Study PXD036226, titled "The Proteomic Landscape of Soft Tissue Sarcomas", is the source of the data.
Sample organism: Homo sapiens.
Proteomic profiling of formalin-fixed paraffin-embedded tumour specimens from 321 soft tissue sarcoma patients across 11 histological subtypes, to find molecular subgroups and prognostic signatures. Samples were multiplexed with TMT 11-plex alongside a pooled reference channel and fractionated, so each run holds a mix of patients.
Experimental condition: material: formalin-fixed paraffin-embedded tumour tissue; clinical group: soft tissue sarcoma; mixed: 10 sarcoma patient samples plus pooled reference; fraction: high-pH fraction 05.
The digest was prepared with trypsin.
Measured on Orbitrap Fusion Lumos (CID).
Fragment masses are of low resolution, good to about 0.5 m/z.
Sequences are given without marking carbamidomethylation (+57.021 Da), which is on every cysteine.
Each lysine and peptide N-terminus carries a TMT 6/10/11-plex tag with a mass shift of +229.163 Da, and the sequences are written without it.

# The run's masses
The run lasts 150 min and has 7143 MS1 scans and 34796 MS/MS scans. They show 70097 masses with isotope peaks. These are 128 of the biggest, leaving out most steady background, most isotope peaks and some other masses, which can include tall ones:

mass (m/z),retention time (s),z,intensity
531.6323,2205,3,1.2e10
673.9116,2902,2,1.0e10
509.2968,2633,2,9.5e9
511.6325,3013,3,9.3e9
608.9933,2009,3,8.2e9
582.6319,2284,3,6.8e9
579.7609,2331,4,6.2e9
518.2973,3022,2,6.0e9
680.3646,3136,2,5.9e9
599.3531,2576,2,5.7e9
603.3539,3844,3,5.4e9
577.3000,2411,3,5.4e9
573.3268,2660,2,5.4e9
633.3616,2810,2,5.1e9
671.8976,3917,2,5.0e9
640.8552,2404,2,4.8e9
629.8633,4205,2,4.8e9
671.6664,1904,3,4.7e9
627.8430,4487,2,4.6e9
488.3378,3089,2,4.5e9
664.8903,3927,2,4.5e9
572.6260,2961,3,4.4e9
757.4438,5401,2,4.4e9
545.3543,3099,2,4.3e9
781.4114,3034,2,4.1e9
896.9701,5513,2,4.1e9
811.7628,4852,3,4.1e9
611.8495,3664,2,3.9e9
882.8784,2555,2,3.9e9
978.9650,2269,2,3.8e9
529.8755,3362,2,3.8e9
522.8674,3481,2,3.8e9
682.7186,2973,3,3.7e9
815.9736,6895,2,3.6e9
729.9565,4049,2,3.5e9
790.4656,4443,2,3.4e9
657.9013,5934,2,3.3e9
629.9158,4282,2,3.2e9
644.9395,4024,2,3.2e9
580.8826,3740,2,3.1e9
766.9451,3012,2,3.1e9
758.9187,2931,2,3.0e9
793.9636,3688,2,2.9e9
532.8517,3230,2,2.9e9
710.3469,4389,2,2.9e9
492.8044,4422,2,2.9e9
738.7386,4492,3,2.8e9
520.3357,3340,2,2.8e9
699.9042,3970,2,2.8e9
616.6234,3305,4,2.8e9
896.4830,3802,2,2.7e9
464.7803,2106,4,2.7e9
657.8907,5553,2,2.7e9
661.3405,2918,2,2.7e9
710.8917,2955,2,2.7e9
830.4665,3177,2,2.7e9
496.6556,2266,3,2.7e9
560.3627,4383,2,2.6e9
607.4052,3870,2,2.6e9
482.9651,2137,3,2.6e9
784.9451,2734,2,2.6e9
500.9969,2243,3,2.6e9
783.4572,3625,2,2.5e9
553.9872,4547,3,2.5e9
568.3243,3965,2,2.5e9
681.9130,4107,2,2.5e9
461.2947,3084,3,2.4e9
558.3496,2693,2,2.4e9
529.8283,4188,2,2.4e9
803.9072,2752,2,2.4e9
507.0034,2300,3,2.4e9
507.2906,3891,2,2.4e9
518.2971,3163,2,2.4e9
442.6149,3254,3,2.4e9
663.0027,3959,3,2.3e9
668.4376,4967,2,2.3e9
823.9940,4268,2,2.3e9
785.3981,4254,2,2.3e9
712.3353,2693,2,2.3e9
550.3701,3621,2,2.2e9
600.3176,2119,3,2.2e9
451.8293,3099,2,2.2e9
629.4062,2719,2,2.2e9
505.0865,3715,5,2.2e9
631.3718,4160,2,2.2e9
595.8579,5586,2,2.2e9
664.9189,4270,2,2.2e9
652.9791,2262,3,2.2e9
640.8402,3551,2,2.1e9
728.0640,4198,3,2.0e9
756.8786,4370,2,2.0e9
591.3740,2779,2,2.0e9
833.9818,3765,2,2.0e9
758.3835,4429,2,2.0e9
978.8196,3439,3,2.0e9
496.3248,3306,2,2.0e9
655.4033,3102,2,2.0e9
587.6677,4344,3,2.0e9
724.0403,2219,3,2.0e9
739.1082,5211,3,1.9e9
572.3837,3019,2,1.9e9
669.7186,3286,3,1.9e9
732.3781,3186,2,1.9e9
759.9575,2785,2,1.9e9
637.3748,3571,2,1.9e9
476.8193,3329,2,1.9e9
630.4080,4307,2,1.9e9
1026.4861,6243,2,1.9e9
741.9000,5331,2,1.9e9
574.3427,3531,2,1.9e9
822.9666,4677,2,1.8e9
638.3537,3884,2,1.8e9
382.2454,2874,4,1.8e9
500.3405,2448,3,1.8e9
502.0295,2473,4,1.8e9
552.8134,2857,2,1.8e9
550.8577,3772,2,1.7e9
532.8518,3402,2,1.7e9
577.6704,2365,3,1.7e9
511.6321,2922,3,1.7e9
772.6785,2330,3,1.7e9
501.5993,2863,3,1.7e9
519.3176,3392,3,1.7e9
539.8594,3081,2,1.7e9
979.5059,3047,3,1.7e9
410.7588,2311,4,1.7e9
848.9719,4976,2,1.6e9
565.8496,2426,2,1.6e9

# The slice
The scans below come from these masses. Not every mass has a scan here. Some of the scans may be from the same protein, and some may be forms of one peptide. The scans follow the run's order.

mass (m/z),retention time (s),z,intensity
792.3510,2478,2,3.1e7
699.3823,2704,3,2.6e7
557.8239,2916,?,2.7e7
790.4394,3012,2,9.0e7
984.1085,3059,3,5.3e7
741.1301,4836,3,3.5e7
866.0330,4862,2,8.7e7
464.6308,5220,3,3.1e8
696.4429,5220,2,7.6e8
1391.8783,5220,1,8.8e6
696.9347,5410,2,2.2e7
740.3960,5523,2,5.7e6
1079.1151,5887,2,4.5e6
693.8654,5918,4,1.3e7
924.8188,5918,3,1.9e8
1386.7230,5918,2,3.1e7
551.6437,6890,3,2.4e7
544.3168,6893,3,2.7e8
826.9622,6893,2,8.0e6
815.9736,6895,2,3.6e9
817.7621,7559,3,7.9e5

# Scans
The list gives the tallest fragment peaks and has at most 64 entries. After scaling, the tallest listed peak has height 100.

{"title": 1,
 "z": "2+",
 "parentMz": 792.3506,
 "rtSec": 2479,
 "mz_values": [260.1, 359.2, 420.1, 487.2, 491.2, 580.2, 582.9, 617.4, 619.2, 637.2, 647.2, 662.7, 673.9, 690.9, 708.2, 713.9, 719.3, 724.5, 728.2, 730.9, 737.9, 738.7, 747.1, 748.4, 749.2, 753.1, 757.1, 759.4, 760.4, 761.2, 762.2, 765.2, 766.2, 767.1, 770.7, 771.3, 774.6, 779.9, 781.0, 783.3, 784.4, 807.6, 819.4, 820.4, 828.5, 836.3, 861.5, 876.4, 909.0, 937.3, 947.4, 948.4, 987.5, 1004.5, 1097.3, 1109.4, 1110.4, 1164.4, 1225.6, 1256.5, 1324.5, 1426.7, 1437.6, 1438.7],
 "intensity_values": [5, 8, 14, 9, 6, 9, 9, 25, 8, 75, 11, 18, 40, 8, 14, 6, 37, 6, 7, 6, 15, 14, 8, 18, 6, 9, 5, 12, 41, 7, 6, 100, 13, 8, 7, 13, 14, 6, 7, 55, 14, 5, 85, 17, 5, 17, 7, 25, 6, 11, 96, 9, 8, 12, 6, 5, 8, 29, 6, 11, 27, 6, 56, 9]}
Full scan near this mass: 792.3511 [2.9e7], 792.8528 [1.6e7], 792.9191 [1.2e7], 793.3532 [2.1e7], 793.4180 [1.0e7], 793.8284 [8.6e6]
Annotated peaks: y_2 260.1 | y_3 420.1 | y_4 580.2 | y_5 637.2 | y_6 708.2 | y_7 765.2 | y_8 836.3 | y_9 937.3 | y_10 1097.3 | b_1 359.2 | b_2 487.2 | b_3 647.2 | b_4 748.4 | b_5 819.4 | b_6 876.4 | b_7 947.4 | b_8 1004.5 | b_9 1164.4 | b_10 1324.5 | b_11 1437.6 | b_8-NH3 987.5 | precursor-H2O++ 783.3 | y_7 isotope 766.2 | b_5 isotope 820.4 | b_7 isotope 948.4 | b_11 isotope 1438.7
Top candidate: EQCTAGAGCCLQ
Conf.: 99%
Source protein: Tenascin (TNC, P24821)

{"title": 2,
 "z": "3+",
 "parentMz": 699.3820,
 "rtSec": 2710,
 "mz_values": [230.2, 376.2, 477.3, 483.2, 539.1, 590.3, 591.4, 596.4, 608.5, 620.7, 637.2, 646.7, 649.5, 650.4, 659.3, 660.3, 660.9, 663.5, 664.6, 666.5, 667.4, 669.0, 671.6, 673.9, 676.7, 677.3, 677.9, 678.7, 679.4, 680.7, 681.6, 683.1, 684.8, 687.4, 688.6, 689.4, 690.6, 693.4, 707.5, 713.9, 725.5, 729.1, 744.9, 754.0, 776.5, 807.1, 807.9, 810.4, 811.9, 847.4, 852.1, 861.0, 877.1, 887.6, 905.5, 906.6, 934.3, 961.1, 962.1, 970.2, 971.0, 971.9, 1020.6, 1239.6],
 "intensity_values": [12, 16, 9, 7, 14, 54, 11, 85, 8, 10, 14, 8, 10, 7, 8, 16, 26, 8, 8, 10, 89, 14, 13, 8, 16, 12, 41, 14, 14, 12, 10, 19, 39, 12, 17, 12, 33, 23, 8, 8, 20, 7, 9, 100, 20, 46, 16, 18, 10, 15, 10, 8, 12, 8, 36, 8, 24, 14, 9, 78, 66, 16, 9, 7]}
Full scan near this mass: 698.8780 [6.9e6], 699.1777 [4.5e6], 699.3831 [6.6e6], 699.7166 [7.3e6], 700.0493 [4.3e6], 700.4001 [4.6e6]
Annotated peaks: y_1 376.2 | y_2 477.3 | y_5 776.5 | y_6 905.5 | y_7 1020.6 | y_10++ 811.9 | y_11++ 877.1 | b_5++ 539.1 | b_6++ 596.4 | b_7++ 660.9 | b_10++ 810.4 | b_11++ 861.0 | y_6-H2O 887.6 | b_11-H2O++ 852.1 | b_3 or y_3 590.3 | b_9-H2O++ or y_9-H2O++ 744.9 | b_9++ or y_9++ 754.0 | precursor-H2O+++ 693.4 | y_6 isotope 906.6
Top candidate: NMN[Deamidated]KEDEGEITK
Conf.: 95%
Source protein: Tenascin (TNC, P24821)

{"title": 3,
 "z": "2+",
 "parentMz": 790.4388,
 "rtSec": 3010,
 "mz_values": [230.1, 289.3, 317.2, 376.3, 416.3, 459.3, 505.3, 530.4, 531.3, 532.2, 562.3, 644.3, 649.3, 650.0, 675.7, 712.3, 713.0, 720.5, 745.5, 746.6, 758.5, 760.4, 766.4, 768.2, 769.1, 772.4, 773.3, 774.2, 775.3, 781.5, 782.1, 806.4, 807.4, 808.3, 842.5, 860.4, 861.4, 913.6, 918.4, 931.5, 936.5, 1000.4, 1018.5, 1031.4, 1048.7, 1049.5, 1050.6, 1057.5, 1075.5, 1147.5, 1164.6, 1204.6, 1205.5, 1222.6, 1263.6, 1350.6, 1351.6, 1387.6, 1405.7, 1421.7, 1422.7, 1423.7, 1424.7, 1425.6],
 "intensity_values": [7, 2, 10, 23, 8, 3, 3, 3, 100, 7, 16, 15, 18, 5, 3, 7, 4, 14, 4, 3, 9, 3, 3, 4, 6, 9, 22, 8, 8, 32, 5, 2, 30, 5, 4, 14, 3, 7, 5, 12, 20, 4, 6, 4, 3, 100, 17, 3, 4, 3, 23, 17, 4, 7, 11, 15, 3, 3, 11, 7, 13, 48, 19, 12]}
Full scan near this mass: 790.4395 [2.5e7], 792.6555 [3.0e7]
Annotated peaks: y_1 376.3 | y_2 505.3 | y_3 562.3 | y_4 649.3 | y_5 720.5 | y_6 807.4 | y_7 936.5 | y_8 1049.5 | y_9 1164.6 | y_10 1263.6 | b_1 317.2 | b_2 416.3 | b_3 531.3 | b_4 644.3 | b_5 773.3 | b_6 860.4 | b_7 931.5 | b_8 1018.5 | b_9 1075.5 | b_10 1204.6 | y_7-H2O 918.4 | y_8-H2O 1031.4 | y_9-NH3 1147.5 | b_6-H2O 842.5 | b_7-H2O 913.6 | b_8-H2O 1000.4 | b_9-H2O 1057.5 | a_1 289.3 | precursor-H2O++ 781.5 | b_3 isotope 532.2 | b_5 isotope 774.2 | y_6 isotope 808.3 | b_6 isotope 861.4 | y_8 isotope 1050.6 | b_10 isotope 1205.5
Top candidate: SVDLESASGEK
Conf.: 99%
Source protein: Tenascin (TNC, P24821)

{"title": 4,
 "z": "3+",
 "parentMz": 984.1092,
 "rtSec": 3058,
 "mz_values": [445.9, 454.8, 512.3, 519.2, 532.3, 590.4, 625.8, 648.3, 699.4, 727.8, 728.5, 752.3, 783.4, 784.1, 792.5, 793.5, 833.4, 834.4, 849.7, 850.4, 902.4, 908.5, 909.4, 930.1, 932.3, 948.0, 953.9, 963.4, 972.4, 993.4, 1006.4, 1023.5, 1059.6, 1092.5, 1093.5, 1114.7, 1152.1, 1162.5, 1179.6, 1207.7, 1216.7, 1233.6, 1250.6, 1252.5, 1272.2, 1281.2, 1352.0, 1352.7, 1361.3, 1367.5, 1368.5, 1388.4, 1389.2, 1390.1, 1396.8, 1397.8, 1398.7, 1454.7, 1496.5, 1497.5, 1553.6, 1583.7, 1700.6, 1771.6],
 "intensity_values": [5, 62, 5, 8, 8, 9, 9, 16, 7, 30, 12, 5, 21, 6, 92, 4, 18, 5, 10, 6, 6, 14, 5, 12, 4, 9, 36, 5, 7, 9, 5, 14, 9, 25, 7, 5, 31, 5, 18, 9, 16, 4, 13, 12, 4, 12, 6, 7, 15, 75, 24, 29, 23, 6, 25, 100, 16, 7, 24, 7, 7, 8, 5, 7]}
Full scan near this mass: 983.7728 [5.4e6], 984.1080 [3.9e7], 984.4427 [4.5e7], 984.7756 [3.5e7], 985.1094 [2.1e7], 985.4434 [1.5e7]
Annotated peaks: y_2 532.3 | y_5 908.5 | y_5++ 454.8 | y_6 1023.5 | y_6++ 512.3 | y_8 1179.6 | y_8++ 590.4 | y_9 1250.6 | y_9++ 625.8 | y_10 1397.8 | y_10++ 699.4 | y_11 1454.7 | y_11++ 727.8 | y_12 1583.7 | y_12++ 792.5 | y_13++ 849.7 | y_14++ 930.1 | y_16++ 1059.6 | y_18++ 1152.1 | y_19++ 1216.7 | y_20++ 1281.2 | b_2 519.2 | b_3 648.3 | b_5 833.4 | b_6 993.4 | b_7 1092.5 | b_8 1252.5 | b_9 1367.5 | b_10 1496.5 | b_11 1553.6 | b_12 1700.6 | b_13 1771.6 | b_20++ 1388.4 | y_6-NH3 1006.4 | y_8-NH3 1162.5 | y_9-NH3 1233.6 | y_12-H2O++ 783.4 | y_17-H2O++ 1114.7 | y_19-H2O++ 1207.7 | y_20-H2O++ 1272.2 | b_5 isotope 834.4 | y_5 isotope 909.4 | b_7 isotope 1093.5 | b_9 isotope 1368.5 | y_10 isotope 1398.7 | b_10 isotope 1497.5
Top candidate: CEEGQCVCDEGFAGVDCSEKR
Conf.: 99%
Source protein: Tenascin (TNC, P24821)

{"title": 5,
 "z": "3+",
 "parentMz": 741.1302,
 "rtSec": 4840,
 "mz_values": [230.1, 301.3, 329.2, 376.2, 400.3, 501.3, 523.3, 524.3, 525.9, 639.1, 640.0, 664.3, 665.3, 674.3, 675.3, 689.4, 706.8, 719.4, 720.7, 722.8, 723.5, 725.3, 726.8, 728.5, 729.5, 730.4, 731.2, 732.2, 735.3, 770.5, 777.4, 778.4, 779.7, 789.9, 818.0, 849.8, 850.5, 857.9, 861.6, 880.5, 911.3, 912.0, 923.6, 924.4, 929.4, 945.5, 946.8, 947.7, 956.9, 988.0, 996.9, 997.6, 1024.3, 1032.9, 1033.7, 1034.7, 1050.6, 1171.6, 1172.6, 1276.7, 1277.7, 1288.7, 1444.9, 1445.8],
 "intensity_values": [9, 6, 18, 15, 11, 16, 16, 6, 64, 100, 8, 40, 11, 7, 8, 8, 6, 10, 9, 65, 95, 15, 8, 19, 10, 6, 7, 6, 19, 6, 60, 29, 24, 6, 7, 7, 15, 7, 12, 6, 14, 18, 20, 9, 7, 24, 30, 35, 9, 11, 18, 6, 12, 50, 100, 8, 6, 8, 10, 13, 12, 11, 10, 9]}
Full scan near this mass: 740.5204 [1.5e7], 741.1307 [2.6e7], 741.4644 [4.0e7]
Annotated peaks: y_1 376.2 | y_2 523.3 | y_3 880.5 | y_5 1050.6 | y_5++ 525.9 | y_7 1276.7 | y_7++ 639.1 | y_8++ 674.3 | y_9 1444.9 | y_9++ 722.8 | y_10++ 779.7 | y_12++ 912.0 | y_13++ 946.8 | b_1 329.2 | b_2 400.3 | b_3 501.3 | b_4 664.3 | b_5 777.4 | b_7 945.5 | b_9 1171.6 | b_12++ 850.5 | b_13++ 923.6 | y_10-H2O++ 770.5 | a_1 301.3 | precursor-H2O+++ 735.3 | y_2 isotope 524.3 | b_4 isotope 665.3 | b_5 isotope 778.4 | y_7 isotope 1277.7 | y_9 isotope 1445.8
Top candidate: VATYLPAPEGLKFK
Conf.: 99%
Source protein: Tenascin (TNC, P24821)

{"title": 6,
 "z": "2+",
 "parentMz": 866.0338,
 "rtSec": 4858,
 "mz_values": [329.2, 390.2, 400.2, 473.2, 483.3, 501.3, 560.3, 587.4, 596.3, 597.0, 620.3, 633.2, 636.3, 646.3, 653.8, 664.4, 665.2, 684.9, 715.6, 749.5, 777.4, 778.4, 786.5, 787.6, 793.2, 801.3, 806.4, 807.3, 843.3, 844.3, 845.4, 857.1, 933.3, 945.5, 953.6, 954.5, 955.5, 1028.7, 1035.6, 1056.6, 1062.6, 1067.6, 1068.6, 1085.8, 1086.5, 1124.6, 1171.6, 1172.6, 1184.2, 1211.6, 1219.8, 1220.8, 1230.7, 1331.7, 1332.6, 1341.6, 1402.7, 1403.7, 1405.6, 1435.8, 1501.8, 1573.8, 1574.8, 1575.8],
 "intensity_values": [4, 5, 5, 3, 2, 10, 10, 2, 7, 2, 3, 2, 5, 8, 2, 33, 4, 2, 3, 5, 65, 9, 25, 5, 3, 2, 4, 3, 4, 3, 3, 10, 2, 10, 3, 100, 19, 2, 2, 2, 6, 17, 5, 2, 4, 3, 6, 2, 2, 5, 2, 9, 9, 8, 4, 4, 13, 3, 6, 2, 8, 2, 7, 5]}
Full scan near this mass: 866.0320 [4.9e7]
Annotated peaks: no ion series assigned
Top candidate: no confident match

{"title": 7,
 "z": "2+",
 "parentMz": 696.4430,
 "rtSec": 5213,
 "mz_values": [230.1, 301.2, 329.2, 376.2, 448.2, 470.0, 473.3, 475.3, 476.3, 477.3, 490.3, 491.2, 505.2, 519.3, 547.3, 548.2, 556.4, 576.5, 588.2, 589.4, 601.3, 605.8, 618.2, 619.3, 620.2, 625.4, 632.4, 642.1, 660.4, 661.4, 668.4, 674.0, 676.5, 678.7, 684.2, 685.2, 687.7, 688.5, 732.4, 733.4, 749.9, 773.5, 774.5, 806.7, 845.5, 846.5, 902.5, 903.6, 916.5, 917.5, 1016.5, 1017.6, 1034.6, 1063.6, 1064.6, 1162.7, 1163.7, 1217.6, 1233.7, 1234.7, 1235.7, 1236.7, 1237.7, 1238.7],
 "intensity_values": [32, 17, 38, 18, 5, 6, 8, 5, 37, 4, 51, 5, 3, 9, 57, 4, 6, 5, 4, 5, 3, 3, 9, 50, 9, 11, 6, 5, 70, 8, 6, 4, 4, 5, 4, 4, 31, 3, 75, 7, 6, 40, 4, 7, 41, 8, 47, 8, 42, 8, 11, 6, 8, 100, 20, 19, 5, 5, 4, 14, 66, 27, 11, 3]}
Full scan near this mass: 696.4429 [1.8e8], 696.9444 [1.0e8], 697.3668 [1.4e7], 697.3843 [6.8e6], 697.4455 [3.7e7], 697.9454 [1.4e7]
Annotated peaks: y_1 376.2 | y_2 490.3 | y_3 619.3 | y_4 732.4 | y_5 845.5 | y_6 916.5 | y_7 1063.6 | b_1 329.2 | b_2 476.3 | b_3 547.3 | b_4 660.4 | b_5 773.5 | b_6 902.5 | b_7 1016.5 | y_2-NH3 473.3 | y_3-H2O 601.3 | a_1 301.2 | a_2 448.2 | a_3 519.3 | a_4 632.4 | precursor-H2O++ 687.7 | b_2 isotope 477.3 | y_2 isotope 491.2 | b_3 isotope 548.2 | y_3 isotope 620.2 | b_4 isotope 661.4 | y_4 isotope 733.4 | b_5 isotope 774.5 | y_5 isotope 846.5 | b_6 isotope 903.6 | y_6 isotope 917.5 | b_7 isotope 1017.6 | y_7 isotope 1064.6
Top candidate: VFAILENK
Conf.: 99%
Source protein: Tenascin (TNC, P24821)

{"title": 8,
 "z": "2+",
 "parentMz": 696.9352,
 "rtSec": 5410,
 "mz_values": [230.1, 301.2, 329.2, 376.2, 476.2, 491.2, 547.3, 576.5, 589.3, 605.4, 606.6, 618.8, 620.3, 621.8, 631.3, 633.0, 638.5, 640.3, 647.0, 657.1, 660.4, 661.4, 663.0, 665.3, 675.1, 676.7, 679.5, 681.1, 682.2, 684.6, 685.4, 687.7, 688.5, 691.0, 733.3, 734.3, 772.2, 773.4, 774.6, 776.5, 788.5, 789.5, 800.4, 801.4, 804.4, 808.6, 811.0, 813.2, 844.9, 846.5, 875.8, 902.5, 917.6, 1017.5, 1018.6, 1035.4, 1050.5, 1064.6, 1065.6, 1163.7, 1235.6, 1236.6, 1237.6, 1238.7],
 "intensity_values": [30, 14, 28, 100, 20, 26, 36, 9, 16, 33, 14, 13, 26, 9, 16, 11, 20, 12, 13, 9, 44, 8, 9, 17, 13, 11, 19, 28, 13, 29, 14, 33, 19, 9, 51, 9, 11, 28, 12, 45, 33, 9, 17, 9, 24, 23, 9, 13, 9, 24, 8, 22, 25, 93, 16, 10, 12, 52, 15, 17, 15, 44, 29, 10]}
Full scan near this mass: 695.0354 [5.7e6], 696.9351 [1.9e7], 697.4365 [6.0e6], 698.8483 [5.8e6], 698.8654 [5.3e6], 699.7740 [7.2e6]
Compared with scan 7, this peptide measures about 0.98 Da heavier. The peaks in common include scan 7's b_1, b_2, b_3, b_4, b_5, b_6 and y_1.
Annotated peaks: y_1 376.2 | y_2 491.2 | y_3 620.3 | y_4 733.3 | y_5 846.5 | y_6 917.6 | y_7 1064.6 | b_1 329.2 | b_2 476.2 | b_3 547.3 | b_4 660.4 | b_5 773.4 | b_6 902.5 | b_7 1017.5 | a_1 301.2 | precursor-H2O++ 687.7 | b_4 isotope 661.4 | y_4 isotope 734.3 | b_5 isotope 774.6 | b_7 isotope 1018.6 | y_7 isotope 1065.6
Top candidate: VFAILEN[Deamidated]K
Conf.: 99%
Source protein: Tenascin (TNC, P24821)

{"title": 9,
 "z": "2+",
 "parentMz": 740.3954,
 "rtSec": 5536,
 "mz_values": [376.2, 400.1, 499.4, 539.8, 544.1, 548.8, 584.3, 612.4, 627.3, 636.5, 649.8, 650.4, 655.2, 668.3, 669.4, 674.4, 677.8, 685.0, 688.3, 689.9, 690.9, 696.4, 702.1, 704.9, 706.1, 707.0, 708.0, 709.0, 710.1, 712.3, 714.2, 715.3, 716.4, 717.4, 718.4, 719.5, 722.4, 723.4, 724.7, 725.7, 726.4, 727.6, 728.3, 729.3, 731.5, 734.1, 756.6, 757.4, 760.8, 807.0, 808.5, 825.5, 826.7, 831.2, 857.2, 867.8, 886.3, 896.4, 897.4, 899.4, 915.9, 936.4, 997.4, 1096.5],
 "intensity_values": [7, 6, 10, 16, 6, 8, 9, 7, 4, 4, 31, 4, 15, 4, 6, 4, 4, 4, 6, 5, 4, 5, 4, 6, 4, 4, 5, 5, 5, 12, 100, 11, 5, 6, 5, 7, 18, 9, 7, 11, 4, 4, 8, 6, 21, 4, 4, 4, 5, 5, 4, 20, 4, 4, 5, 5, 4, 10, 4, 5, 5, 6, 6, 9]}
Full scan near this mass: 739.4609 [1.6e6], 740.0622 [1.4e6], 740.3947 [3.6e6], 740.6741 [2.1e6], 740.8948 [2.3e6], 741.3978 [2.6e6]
Annotated peaks: y_5 584.3 | y_6 655.2 | y_9 936.4 | b_4 712.3 | b_5 825.5 | b_6 896.4 | b_7 997.4 | b_8 1096.5 | precursor-H2O++ 731.5 | b_5 isotope 826.7 | b_6 isotope 897.4
Top candidate: WQPAIATVDSY
Conf.: 99%
Source protein: Tenascin (TNC, P24821)

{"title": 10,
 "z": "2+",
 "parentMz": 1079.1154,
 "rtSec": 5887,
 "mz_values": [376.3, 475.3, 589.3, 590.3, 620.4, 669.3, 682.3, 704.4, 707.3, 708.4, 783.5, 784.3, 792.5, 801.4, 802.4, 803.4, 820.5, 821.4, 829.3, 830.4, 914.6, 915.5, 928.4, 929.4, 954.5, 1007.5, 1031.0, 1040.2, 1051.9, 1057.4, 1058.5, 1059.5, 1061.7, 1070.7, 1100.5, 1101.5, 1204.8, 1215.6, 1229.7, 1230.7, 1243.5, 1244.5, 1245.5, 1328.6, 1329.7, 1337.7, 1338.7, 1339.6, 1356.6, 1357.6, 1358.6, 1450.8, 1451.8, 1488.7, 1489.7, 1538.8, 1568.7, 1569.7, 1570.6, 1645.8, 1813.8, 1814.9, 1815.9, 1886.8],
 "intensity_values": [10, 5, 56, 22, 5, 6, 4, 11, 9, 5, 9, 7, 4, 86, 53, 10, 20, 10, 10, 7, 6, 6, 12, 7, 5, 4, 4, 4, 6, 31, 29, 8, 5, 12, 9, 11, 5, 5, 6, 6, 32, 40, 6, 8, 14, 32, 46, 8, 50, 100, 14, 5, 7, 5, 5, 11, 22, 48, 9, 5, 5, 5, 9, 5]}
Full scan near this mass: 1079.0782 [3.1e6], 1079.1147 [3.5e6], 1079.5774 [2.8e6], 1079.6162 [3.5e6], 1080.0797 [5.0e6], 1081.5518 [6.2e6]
Annotated peaks: y_8 954.5 | y_12 1337.7 | y_13 1450.8 | b_3 620.4 | b_4 707.3 | b_5 820.5 | b_11 1488.7 | a_5 792.5 | b_4 isotope 708.4 | b_5 isotope 821.4 | b_11 isotope 1489.7
Top candidate: LNYSLPTGQWVGVQLPR
Conf.: 90%
Source protein: Tenascin (TNC, P24821)

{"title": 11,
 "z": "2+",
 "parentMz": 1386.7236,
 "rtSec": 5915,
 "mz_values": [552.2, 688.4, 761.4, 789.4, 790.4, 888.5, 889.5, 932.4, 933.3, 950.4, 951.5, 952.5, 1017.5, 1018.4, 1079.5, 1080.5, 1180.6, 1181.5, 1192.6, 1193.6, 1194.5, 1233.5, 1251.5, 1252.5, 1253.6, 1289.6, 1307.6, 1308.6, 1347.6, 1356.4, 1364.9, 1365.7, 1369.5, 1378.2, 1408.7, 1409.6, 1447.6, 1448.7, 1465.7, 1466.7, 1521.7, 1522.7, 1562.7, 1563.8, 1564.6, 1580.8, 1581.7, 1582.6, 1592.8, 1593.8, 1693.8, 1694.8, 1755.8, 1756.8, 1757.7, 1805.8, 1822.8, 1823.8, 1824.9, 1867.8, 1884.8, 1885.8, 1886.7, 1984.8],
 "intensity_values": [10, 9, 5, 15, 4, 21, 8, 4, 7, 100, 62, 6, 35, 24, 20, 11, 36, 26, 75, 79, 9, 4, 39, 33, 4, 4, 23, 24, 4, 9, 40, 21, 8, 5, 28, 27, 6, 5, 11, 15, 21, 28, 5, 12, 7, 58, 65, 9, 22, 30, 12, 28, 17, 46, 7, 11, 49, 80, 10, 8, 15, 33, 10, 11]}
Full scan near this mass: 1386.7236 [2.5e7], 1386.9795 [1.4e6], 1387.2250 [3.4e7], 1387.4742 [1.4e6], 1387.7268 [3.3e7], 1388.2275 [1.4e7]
Annotated peaks: y_4 552.2 | y_8 950.4 | y_9 1079.5 | y_10 1192.6 | y_11 1307.6 | y_12 1408.7 | y_13 1521.7 | y_14 1592.8 | y_15 1755.8 | y_16 1884.8 | b_5 688.4 | b_6 789.4 | b_7 888.5 | b_8 1017.5 | b_9 1180.6 | b_10 1251.5 | b_12 1465.7 | b_13 1580.8 | b_14 1693.8 | b_15 1822.8 | y_8-H2O 932.4 | y_8-NH3 933.3 | y_11-H2O 1289.6 | y_16-NH3 1867.8 | b_10-H2O 1233.5 | b_11-NH3 1347.6 | b_12-H2O 1447.6 | b_13-H2O 1562.7 | b_13-NH3 1563.8 | b_15-NH3 1805.8 | b_6 isotope 790.4 | b_7 isotope 889.5 | y_8 isotope 951.5 | b_8 isotope 1018.4 | y_9 isotope 1080.5 | b_9 isotope 1181.5 | b_10 isotope 1252.5 | y_12 isotope 1409.6 | b_13-NH3 isotope 1564.6 | b_13 isotope 1581.7
Top candidate: TVSGNTVEYALTDLEPATEYTLR
Conf.: 99%
Source protein: Tenascin (TNC, P24821)

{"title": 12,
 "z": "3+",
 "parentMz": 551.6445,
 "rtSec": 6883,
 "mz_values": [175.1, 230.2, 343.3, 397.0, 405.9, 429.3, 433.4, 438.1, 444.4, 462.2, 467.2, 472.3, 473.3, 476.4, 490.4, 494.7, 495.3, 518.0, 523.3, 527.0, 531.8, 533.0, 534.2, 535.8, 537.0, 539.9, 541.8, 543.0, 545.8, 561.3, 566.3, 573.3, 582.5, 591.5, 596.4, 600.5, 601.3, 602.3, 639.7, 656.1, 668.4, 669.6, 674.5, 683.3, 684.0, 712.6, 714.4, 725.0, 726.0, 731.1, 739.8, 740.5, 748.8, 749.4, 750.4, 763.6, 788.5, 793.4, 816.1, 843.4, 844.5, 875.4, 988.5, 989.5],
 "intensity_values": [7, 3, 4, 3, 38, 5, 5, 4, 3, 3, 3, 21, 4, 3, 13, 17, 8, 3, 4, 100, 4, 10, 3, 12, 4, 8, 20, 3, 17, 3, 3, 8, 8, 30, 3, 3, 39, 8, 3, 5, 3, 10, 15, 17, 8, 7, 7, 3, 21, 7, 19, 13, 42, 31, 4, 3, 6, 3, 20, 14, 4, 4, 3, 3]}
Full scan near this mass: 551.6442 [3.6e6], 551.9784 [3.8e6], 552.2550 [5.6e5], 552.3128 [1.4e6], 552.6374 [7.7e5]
Annotated peaks: y_1 175.1 | y_4 462.2 | y_5 561.3 | y_6 674.5 | y_7 788.5 | y_9++ 527.0 | y_10++ 591.5 | y_11++ 656.1 | b_1 343.3 | b_2 472.3 | b_3 601.3 | b_4 714.4 | b_6++ 490.4 | b_8++ 596.4 | b_10++ 683.3 | b_11++ 739.8 | y_10-H2O++ 582.5 | a_3 573.3 | precursor-H2O+++ 545.8 | b_2 isotope 473.3 | b_3 isotope 602.3
Top candidate: LEELENLVSSLR plus a sodium ion in place of a proton (+21.982 Da), site not determined
Conf.: 90%
Source protein: Tenascin (TNC, P24821)

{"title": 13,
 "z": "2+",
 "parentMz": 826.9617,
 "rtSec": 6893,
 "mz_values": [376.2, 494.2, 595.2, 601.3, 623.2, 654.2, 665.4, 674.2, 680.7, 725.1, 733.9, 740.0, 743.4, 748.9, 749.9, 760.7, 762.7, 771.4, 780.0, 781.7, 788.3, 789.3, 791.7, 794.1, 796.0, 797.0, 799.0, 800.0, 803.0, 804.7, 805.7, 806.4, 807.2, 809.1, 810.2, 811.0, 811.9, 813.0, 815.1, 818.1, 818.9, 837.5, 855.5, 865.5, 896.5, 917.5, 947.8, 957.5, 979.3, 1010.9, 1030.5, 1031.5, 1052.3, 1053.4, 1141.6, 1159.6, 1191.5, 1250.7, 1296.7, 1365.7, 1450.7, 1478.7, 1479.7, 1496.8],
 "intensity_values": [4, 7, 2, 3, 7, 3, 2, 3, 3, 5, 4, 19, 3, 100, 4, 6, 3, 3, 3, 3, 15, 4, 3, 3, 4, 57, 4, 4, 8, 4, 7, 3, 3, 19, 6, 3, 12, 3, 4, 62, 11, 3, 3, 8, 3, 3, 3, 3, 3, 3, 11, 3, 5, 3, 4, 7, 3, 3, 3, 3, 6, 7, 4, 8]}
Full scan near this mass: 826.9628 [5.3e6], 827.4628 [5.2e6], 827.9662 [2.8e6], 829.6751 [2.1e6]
Annotated peaks: y_7 788.3 | y_8 917.5 | y_9 1030.5 | y_10 1159.6 | b_2 494.2 | b_3 623.2 | b_5 865.5 | b_6 979.3 | b_8 1191.5 | b_10 1365.7 | b_11 1478.7 | y_7-NH3 771.4 | y_10-H2O 1141.6 | a_3 595.2 | a_5 837.5 | a_11 1450.7 | precursor-H2O++ 818.1 | y_7 isotope 789.3 | y_9 isotope 1031.5 | b_11 isotope 1479.7
Top candidate: LEELENLVSSLR plus a sodium ion in place of a proton (+21.982 Da), site not determined
Conf.: 90%
Source protein: Tenascin (TNC, P24821)

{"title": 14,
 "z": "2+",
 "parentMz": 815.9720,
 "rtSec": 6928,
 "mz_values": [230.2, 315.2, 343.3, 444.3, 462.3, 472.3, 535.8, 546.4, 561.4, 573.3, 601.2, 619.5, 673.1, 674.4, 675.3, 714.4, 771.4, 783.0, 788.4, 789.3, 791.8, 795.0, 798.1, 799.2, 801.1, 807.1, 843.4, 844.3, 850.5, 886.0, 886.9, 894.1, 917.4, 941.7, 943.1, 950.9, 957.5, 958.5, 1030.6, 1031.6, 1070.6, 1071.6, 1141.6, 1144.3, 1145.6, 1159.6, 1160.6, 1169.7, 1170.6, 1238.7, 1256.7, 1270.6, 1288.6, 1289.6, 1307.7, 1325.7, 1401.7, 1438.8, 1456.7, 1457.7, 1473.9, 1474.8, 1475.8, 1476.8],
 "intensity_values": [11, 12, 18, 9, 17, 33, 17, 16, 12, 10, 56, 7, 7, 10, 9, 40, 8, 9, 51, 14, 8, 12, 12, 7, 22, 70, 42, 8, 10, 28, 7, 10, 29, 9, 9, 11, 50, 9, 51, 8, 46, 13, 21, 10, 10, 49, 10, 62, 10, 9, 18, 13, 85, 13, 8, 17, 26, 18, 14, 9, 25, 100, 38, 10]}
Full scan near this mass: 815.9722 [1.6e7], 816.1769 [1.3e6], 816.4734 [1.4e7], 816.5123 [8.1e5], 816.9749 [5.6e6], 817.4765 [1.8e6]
Against scan 13, the neutral mass is about 21.98 Da lighter. Recurring here: scan 13's y_7, y_8, y_9 and y_10. Shifted by that mass: scan 13's b_2 to 472.3, b_3 to 601.2, b_5 to 843.4, b_6 to 957.5, b_8 to 1169.7.
Annotated peaks: y_4 462.3 | y_5 561.4 | y_6 674.4 | y_7 788.4 | y_8 917.4 | y_9 1030.6 | y_10 1159.6 | y_11 1288.6 | b_1 343.3 | b_2 472.3 | b_3 601.2 | b_4 714.4 | b_5 843.4 | b_6 957.5 | b_7 1070.6 | b_8 1169.7 | b_9 1256.7 | b_11 1456.7 | y_7-NH3 771.4 | y_10-H2O 1141.6 | y_11-H2O 1270.6 | b_9-H2O 1238.7 | b_10-H2O 1325.7 | b_11-H2O 1438.8 | a_1 315.2 | a_3 573.3 | a_2 or y_4-H2O 444.3 | precursor-H2O++ 807.1 | y_7 isotope 789.3 | b_5 isotope 844.3 | b_6 isotope 958.5 | y_9 isotope 1031.6 | b_7 isotope 1071.6 | y_10 isotope 1160.6 | b_8 isotope 1170.6 | y_11 isotope 1289.6 | b_11 isotope 1457.7
Top candidate: LEELENLVSSLR
Conf.: 99%
Source protein: Tenascin (TNC, P24821)

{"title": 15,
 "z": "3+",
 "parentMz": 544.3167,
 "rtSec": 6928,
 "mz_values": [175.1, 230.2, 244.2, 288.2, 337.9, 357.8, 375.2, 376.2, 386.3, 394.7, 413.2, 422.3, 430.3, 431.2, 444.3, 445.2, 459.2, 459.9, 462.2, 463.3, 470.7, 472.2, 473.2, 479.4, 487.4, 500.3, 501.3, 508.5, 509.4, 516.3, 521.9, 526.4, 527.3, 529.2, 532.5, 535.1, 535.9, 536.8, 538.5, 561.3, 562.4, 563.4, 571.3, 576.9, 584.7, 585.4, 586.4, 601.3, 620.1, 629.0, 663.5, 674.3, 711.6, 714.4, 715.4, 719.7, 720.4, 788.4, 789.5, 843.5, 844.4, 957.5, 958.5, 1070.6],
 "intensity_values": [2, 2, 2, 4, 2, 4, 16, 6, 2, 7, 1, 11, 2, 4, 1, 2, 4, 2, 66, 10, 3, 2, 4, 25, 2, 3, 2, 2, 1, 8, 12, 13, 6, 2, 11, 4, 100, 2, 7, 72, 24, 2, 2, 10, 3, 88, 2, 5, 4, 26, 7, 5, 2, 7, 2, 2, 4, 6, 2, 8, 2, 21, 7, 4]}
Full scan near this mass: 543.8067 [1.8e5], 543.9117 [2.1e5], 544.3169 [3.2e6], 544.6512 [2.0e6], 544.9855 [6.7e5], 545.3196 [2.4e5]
Same neutral mass as scan 14, in a different charge state and at about the same time. Shared peaks include scan 14's b_4, b_5, b_6, b_7, y_4, y_5, y_6 and y_7.
Annotated peaks: y_2 288.2 | y_3 375.2 | y_4 462.2 | y_5 561.3 | y_6 674.3 | y_7 788.4 | y_7++ 394.7 | y_8++ 459.2 | b_2 472.2 | b_3 601.3 | b_4 714.4 | b_5 843.5 | b_5++ 422.3 | b_6 957.5 | b_6++ 479.4 | b_7 1070.6 | b_7++ 535.9 | b_8++ 585.4 | b_9++ 629.0 | y_10-H2O++ 571.3 | b_10-H2O++ 663.5 | y_4 isotope 463.3 | y_5 isotope 562.4 | b_4 isotope 715.4 | y_7 isotope 789.5 | b_5 isotope 844.4 | b_6 isotope 958.5
Top candidate: LEELENLVSSLR
Conf.: 99%
Source protein: Tenascin (TNC, P24821)

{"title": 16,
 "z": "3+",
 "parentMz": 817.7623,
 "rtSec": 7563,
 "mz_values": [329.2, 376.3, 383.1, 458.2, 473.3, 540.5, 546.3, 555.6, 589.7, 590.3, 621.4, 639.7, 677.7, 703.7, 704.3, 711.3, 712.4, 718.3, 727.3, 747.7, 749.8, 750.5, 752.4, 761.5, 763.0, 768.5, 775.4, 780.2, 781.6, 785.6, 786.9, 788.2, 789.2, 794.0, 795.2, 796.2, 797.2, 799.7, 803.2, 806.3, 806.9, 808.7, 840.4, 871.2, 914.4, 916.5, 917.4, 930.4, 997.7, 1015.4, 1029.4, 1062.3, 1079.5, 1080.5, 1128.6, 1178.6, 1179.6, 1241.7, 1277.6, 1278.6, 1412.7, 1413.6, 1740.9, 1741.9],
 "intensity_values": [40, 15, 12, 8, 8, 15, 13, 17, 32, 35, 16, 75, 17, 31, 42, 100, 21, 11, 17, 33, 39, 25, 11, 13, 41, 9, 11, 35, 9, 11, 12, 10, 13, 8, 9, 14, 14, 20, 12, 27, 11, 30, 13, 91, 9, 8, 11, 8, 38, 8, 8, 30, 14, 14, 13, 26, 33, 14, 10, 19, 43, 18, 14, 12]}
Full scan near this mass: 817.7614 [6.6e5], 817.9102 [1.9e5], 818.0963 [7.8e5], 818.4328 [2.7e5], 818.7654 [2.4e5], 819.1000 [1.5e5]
Annotated peaks: y_3 458.2 | y_6 711.3 | y_7 840.4 | b_7 914.4 | b_8 1015.4 | b_9 1128.6 | b_10 1241.7 | b_10++ 621.4 | b_12++ 749.8 | b_13++ 806.3 | b_14 1740.9 | b_14++ 871.2 | b_17++ 997.7 | b_18++ 1062.3 | y_2 or b_1 329.2 | y_6 isotope 712.4 | b_14 isotope 1741.9
Top candidate: VPGDQTSTIIQELEPGVEYF
Conf.: 90%
Source protein: Tenascin (TNC, P24821)

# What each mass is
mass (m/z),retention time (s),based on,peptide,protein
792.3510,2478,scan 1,EQCTAGAGCCLQ,TNC
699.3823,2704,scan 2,NMN[Deamidated]KEDEGEITK,TNC
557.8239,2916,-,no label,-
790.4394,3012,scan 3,SVDLESASGEK,TNC
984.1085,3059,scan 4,CEEGQCVCDEGFAGVDCSEKR,TNC
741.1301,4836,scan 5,VATYLPAPEGLKFK,TNC
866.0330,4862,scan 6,no label,-
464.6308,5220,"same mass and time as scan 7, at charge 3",VFAILENK,TNC
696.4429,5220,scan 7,VFAILENK,TNC
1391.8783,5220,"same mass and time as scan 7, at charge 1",VFAILENK,TNC
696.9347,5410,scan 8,VFAILEN[Deamidated]K,TNC
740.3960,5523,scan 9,WQPAIATVDSY,TNC
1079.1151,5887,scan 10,LNYSLPTGQWVGVQLPR,TNC
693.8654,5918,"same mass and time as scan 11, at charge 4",TVSGNTVEYALTDLEPATEYTLR,TNC
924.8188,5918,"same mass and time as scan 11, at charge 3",TVSGNTVEYALTDLEPATEYTLR,TNC
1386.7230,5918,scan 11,TVSGNTVEYALTDLEPATEYTLR,TNC
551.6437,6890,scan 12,"LEELENLVSSLR, carrying a sodium ion in place of a proton (+21.982 Da) at an undetermined site",TNC
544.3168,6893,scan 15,LEELENLVSSLR,TNC
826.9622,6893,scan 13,"LEELENLVSSLR and a sodium ion in place of a proton (+21.982 Da), position not fixed by the fragments",TNC
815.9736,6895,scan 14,LEELENLVSSLR,TNC
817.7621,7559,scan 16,VPGDQTSTIIQELEPGVEYF,TNC

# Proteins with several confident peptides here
- Scans 1, 2, 3, 4, 5, 7, 8, 9, 10, 11, 12, 13, 14, 15 and 16: 11 peptides of Tenascin (TNC, P24821). These scans cover residues 65-75, 126-149, 356-376, 670-689, 692-699, 708-721, 748-759, 1017-1033, 1819-1829 and 1844-1866 of its 2201 residues.